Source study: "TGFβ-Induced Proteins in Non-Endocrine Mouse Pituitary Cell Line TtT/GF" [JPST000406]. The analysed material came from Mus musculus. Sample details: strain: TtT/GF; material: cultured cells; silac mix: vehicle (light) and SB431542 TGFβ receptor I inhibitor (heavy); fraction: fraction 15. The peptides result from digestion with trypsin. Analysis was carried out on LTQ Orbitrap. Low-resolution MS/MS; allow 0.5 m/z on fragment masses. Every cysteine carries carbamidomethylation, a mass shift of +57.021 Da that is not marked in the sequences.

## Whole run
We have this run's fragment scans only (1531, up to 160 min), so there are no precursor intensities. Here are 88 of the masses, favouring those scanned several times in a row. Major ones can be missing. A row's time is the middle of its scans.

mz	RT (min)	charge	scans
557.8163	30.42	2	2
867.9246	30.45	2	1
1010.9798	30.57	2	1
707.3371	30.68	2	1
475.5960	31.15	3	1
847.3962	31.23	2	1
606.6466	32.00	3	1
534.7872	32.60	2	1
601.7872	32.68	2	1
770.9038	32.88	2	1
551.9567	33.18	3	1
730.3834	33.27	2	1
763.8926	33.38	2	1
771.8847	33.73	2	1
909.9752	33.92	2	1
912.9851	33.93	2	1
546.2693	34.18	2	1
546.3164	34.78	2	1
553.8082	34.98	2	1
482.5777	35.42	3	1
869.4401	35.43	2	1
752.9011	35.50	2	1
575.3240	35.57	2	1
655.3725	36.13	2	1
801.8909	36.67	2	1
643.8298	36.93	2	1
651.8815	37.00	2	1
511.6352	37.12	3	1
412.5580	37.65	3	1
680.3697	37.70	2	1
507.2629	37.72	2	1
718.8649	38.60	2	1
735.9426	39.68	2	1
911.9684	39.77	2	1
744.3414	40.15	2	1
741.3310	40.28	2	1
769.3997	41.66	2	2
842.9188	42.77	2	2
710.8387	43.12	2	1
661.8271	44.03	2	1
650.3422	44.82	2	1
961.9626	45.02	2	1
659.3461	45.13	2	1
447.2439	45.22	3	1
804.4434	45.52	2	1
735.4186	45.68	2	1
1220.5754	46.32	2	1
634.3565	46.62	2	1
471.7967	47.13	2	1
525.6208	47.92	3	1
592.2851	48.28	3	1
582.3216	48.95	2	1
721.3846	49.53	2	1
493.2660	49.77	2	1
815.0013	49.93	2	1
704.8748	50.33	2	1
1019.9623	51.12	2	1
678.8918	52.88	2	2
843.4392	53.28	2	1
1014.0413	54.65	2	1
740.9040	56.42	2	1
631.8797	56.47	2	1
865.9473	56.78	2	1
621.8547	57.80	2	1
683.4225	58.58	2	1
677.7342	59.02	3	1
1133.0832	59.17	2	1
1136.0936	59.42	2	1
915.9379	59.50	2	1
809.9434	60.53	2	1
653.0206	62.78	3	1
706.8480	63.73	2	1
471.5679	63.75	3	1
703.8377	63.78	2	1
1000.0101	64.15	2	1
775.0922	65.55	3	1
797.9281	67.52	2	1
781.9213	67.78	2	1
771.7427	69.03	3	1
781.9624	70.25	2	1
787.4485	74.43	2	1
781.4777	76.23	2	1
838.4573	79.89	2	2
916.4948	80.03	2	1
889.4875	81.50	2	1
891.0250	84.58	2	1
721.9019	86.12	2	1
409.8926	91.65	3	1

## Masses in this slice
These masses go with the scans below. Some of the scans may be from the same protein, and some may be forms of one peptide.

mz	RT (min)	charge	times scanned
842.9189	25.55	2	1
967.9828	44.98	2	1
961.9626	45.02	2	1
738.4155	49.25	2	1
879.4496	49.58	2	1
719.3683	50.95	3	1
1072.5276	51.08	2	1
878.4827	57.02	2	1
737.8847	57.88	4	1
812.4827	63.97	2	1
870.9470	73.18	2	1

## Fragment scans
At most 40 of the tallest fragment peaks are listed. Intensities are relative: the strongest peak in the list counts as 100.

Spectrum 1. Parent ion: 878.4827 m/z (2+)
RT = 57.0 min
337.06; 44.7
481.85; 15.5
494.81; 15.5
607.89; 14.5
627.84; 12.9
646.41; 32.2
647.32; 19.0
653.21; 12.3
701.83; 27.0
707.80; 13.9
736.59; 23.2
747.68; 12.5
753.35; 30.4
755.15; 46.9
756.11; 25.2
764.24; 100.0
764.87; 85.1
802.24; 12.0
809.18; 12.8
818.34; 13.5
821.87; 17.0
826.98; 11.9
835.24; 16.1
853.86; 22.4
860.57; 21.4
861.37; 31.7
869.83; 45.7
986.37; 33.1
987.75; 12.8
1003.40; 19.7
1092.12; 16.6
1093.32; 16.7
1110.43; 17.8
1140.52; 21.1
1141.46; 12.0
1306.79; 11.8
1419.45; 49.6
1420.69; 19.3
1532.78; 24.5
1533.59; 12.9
Fragment assignments: y3 = 337.06; y6 = 646.41; y8 = 818.34; y10 = 1003.40; y11 = 1140.52; y12²⁺ = 627.84; y13²⁺ = 707.80; y14²⁺ = 764.24; y15²⁺ = 821.87; b6 = 753.35; b10 = 1110.43; b13 = 1419.45; b14 = 1532.78; b10-NH3 = 1093.32; precursor-H2O²⁺ = 869.83; y11 iso1 = 1141.46; b14 iso1 = 1533.59
Call: IDICNHQGATPLVLAK[+6.0201] - firm, 99%

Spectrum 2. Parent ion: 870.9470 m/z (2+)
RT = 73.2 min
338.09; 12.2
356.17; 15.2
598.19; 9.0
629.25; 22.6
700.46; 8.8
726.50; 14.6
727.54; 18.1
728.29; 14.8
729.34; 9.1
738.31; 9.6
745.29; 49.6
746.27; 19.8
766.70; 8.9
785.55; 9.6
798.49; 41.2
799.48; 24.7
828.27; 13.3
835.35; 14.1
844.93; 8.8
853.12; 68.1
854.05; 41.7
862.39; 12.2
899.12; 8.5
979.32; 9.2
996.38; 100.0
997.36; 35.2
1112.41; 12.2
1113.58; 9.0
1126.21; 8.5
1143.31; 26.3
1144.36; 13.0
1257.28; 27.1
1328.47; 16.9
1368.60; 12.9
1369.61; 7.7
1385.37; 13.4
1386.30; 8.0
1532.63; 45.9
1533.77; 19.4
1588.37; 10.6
Fragment assignments: y5 = 629.25; y6 = 728.29; y9 = 996.38; y13 = 1532.63; y13²⁺ = 766.70; y14²⁺ = 835.35; b3 = 356.17; b5 = 598.19; b6 = 745.29; b10 = 1112.41; b12 = 1328.47; b13²⁺ = 738.31; y9-NH3 = 979.32; y12-NH3 = 1368.60; b3-H2O = 338.09; y6 iso1 = 729.34; b6 iso1 = 746.27; y9 iso1 = 997.36; b10 iso1 = 1113.58; y12-NH3 iso1 = 1369.61; y13 iso1 = 1533.77
Call: AHFQNFPNGVTDFIK[+6.0201] - firm, 99%

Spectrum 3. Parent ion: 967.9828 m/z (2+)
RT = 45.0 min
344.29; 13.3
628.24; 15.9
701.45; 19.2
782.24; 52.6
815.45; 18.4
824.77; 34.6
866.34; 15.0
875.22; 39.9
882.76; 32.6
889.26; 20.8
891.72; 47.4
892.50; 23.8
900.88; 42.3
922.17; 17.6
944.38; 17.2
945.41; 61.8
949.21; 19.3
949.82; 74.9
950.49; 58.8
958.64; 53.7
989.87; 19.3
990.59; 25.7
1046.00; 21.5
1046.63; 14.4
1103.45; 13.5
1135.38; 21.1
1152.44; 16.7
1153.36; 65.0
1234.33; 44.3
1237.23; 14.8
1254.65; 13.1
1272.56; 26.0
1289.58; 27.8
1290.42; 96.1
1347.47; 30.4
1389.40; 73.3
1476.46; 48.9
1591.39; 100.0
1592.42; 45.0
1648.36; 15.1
Fragment assignments: y3 = 344.29; y6 = 701.45; y8 = 889.26; y9 = 990.59; y10 = 1153.36; y11 = 1290.42; y12 = 1389.40; y15²⁺ = 875.22; b7 = 782.24; b8 = 945.41; b10 = 1103.45; b11 = 1234.33; b12 = 1347.47; b13 = 1476.46; b14 = 1591.39; b16²⁺ = 891.72; y10-H2O = 1135.38; y11-H2O = 1272.56; y15-H2O²⁺ = 866.34; b6-NH3 = 628.24; y14²⁺ or b15²⁺ = 824.77; b15 or y14 = 1648.36; precursor-H2O²⁺ = 958.64; b14 iso1 = 1592.42
Call: GQTCVVHYTGMLEDGK[+6.0201]K[+6.0201] - firm, 99%

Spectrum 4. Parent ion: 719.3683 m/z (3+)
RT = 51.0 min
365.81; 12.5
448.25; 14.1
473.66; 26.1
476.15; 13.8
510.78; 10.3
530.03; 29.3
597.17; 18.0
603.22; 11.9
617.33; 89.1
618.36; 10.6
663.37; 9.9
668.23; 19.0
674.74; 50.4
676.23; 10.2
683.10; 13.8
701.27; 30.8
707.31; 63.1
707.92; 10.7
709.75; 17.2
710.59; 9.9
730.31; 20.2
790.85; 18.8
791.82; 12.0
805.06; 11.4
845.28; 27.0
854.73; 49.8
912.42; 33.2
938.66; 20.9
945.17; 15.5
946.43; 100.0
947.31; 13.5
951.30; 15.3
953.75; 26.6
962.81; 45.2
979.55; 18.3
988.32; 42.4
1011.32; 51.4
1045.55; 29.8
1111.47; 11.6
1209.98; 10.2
Fragment assignments: y4 = 530.03; y5 = 617.33; y6 = 730.31; y6²⁺ = 365.81; y7 = 845.28; y8 = 946.43; y8²⁺ = 473.66; y9 = 1045.55; y10²⁺ = 603.22; y14²⁺ = 790.85; y16²⁺ = 854.73; y17²⁺ = 912.42; y18²⁺ = 962.81; y19²⁺ = 1011.32; y19³⁺ = 674.74; b4 = 448.25; b7 = 663.37; b10 = 951.30; b10²⁺ = 476.15; b11 = 1111.47; b18²⁺ = 938.66; b19²⁺ = 988.32; b19-H2O²⁺ = 979.55; y5 iso1 = 618.36; y8 iso1 = 947.31
Call: K[+6.0201]PTDGASSSNCVTDISHLVR[+6.0201] - firm, 99%

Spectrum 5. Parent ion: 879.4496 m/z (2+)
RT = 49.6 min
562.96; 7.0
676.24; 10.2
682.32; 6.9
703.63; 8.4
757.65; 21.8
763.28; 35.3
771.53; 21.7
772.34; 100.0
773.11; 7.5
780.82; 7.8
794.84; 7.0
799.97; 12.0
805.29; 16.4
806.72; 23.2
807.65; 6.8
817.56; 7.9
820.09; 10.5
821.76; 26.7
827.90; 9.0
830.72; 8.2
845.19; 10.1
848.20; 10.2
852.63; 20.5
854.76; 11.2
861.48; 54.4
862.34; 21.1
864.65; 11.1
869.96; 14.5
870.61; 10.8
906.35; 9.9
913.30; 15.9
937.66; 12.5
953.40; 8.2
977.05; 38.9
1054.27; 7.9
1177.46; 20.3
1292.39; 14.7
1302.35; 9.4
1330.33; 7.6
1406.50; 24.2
Fragment assignments: y7 = 805.29; y8 = 906.35; y9 = 977.05; y11 = 1177.46; y12 = 1292.39; y13 = 1406.50; y13²⁺ = 703.63; y14²⁺ = 772.34; b6 = 682.32; b9 = 953.40; b10 = 1054.27; b12 = 1330.33; b5-H2O = 562.96; b7-H2O = 763.28; precursor-H2O²⁺ = 870.61
Call: LTHNDTVATTYLGMSK[+6.0201] - firm, 99%

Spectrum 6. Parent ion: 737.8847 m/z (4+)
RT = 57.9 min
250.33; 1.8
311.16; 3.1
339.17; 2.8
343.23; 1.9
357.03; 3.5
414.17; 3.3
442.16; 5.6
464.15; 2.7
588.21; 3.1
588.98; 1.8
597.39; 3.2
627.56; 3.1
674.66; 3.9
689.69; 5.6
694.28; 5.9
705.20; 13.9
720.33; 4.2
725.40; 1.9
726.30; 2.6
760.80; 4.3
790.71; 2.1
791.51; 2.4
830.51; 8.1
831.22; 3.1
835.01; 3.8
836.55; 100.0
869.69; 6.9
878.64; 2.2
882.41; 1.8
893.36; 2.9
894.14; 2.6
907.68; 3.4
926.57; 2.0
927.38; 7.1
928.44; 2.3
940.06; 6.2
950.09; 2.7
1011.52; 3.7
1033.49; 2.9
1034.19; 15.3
Fragment assignments: y7 = 830.51; y8 = 927.38; y10²⁺ = 597.39; y16²⁺ = 950.09; y18²⁺ = 1034.19; y22³⁺ = 836.55; b3 = 343.23; b4 = 442.16; b8 = 882.41; b16²⁺ = 878.64; b18²⁺ = 1011.52; b10-NH3 = 1033.49; y8 iso1 = 928.44
Call: MPNVPNTQPAIMK[+6.0201]PTEEHPAYTQITK[+6.0201] - good, 90%

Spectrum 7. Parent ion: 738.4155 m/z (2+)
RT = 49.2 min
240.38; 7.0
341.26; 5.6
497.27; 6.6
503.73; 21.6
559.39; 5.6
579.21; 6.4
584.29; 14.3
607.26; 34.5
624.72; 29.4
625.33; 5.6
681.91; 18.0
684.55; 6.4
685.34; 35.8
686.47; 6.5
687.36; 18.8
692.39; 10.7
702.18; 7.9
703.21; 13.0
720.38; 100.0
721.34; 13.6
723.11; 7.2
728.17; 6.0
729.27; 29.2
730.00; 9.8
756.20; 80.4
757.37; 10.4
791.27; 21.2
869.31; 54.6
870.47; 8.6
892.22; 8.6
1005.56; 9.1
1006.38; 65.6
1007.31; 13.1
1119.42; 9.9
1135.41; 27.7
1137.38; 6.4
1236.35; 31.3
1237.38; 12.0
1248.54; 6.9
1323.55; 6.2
Fragment assignments: y5 = 497.27; y6 = 584.29; y7 = 685.34; y8 = 756.20; y9 = 869.31; y10 = 1006.38; y10²⁺ = 503.73; y11 = 1135.41; y12 = 1248.54; y12²⁺ = 624.72; y13²⁺ = 681.91; b3 = 341.26; b5 = 607.26; b6 = 720.38; b7 = 791.27; b8 = 892.22; b11 = 1137.38; b12 = 1236.35; b13 = 1323.55; y11-H2O²⁺ = 559.39; b6-H2O = 702.18; b6-NH3 = 703.21; b11-H2O = 1119.42; a5 = 579.21; a6 = 692.39; precursor-H2O²⁺ = 729.27; y7 iso1 = 686.47; b6 iso1 = 721.34; y8 iso1 = 757.37; y9 iso1 = 870.47; y10 iso1 = 1007.31; b12 iso1 = 1237.38
Call: LNLEHIATSSAVSK[+6.0201] - firm, 99%

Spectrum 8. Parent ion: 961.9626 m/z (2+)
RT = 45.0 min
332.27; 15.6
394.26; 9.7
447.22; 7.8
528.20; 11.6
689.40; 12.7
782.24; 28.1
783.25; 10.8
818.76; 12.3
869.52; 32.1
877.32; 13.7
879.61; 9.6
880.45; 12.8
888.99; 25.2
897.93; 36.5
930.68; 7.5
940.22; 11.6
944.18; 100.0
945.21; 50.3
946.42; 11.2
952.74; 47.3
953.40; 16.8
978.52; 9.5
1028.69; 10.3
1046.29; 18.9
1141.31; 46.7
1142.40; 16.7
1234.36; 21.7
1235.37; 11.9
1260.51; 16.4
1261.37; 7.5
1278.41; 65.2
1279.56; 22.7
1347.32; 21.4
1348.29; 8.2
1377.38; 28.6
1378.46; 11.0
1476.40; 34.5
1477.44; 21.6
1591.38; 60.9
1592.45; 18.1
Against scan 3, the neutral mass is about 12.04 Da lighter. Recurring here: that scan's b7, b11, b12 and b14. Shifted by that mass: scan 3's y3 to 332.27, y8 to 877.32, y9 to 978.52, y10 to 1141.31, y11 to 1278.41.
Fragment assignments: y3 = 332.27; y4 = 447.22; y8 = 877.32; y9 = 978.52; y10 = 1141.31; y11 = 1278.41; y12 = 1377.38; y14²⁺ = 818.76; y15²⁺ = 869.52; b7 = 782.24; b9 = 1046.29; b11 = 1234.36; b12 = 1347.32; b14 = 1591.38; b16²⁺ = 888.99; y11-H2O = 1260.51; b5-H2O = 528.20; y12²⁺ or y6 = 689.40; y13 or b13 = 1476.40; precursor-H2O²⁺ = 952.74; b7 iso1 = 783.25; y10 iso1 = 1142.40; b11 iso1 = 1235.37; y11 iso1 = 1279.56; b12 iso1 = 1348.29; y12 iso1 = 1378.46; b14 iso1 = 1592.45
Call: GQTCVVHYTGMLEDGKK - firm, 99%

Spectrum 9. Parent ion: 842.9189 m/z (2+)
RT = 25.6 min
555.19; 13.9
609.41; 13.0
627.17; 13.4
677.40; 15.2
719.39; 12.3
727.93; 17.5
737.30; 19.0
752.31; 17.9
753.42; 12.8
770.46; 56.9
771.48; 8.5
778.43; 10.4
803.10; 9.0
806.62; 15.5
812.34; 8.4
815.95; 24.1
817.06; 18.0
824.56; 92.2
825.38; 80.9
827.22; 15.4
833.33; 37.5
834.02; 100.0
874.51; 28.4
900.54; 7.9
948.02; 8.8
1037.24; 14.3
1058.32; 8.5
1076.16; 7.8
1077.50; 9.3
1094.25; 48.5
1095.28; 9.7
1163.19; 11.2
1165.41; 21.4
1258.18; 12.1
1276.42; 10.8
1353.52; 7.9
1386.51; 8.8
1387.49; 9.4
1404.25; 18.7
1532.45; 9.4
Fragment assignments: y6 = 737.30; y8 = 1037.24; y9 = 1094.25; y10 = 1165.41; y12 = 1353.52; y12²⁺ = 677.40; y13²⁺ = 727.93; y14²⁺ = 778.43; b9 = 948.02; b10 = 1076.16; b11 = 1163.19; b12 = 1276.42; b13 = 1404.25; b14 = 1532.45; b10-H2O = 1058.32; b13-H2O = 1386.51; b13-NH3 = 1387.49; precursor-H2O²⁺ = 834.02; y9 iso1 = 1095.28
Call: ETTTSAGYHQSIQQK[+6.0201] - firm, 99%

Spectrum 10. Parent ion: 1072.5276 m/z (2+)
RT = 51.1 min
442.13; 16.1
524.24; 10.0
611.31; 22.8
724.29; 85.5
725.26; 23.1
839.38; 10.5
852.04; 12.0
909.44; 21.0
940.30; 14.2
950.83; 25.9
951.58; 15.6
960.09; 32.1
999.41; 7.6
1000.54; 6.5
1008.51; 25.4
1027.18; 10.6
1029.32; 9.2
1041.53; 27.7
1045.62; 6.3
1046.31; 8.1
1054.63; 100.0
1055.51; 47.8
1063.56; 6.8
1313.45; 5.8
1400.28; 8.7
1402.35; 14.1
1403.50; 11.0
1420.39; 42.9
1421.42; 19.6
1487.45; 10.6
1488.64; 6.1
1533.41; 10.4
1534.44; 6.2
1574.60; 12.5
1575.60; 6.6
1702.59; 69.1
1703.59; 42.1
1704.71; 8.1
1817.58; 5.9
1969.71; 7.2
Fragment assignments: y4 = 524.24; y5 = 611.31; y6 = 724.29; y7 = 839.38; y8 = 940.30; y11 = 1313.45; y12 = 1400.28; y13 = 1487.45; y14 = 1574.60; y16 = 1702.59; y16²⁺ = 852.04; y17 = 1817.58; y17²⁺ = 909.44; y18²⁺ = 960.09; y19²⁺ = 1008.51; b4 = 442.13; b14 = 1420.39; b15 = 1533.41; b19 = 1969.71; y18-H2O²⁺ = 950.83; y19-H2O²⁺ = 999.41; b14-H2O = 1402.35; precursor-H2O²⁺ = 1063.56; y6 iso1 = 725.26; b14 iso1 = 1421.42; y13 iso1 = 1488.64; b15 iso1 = 1534.44; y14 iso1 = 1575.60; y16 iso1 = 1703.59
Call: KPTDGASSSNCVTDISHLVR - firm, 99%

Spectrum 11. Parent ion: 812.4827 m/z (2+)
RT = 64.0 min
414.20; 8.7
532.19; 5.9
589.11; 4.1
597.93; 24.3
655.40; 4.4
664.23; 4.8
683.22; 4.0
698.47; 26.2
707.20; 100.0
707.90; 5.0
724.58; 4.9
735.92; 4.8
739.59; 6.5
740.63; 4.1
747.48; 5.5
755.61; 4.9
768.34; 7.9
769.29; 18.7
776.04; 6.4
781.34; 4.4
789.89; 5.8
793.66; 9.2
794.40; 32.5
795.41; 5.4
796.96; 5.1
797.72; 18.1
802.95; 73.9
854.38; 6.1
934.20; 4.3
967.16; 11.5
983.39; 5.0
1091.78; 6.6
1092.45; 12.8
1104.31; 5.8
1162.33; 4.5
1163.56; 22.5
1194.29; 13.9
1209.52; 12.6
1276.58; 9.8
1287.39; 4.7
Fragment assignments: y10 = 1092.45; y11 = 1163.56; y12 = 1276.58; y13²⁺ = 707.20; b5 = 532.19; b6 = 589.11; b12 = 1287.39; y13-H2O²⁺ = 698.47
Call: LPHLAGTEQNLLLAK[+6.0201] - firm, 99%

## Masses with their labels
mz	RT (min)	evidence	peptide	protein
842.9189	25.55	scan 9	ETTTSAGYHQSIQQK[+6.0201]	Naalad2
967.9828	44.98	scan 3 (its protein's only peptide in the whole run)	GQTCVVHYTGMLEDGK[+6.0201]K[+6.0201]	Fkbp1a (rests on one peptide)
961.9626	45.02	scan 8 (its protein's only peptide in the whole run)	GQTCVVHYTGMLEDGKK	Fkbp1a (rests on one peptide)
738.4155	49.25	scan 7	LNLEHIATSSAVSK[+6.0201]	Vps35
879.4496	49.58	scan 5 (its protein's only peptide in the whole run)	LTHNDTVATTYLGMSK[+6.0201]	Dysf (rests on one peptide)
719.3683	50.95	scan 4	K[+6.0201]PTDGASSSNCVTDISHLVR[+6.0201]	Nasp
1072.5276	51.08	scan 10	KPTDGASSSNCVTDISHLVR	Nasp
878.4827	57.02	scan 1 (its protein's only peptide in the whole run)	IDICNHQGATPLVLAK[+6.0201]	Ankrd46 (rests on one peptide)
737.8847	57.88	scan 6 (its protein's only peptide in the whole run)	MPNVPNTQPAIMK[+6.0201]PTEEHPAYTQITK[+6.0201]	Scamp1 (rests on one peptide)
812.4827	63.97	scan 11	LPHLAGTEQNLLLAK[+6.0201]	Naalad2
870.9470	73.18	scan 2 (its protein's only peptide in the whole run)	AHFQNFPNGVTDFIK[+6.0201]	Tnpo1 (rests on one peptide)

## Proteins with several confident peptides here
- Scans 9 and 11: 2 peptides of N-acetylated-alpha-linked acidic dipeptidase 2 (Naalad2, Q9CZR2). These scans cover residues 36-50 and 70-84 of its 740 residues.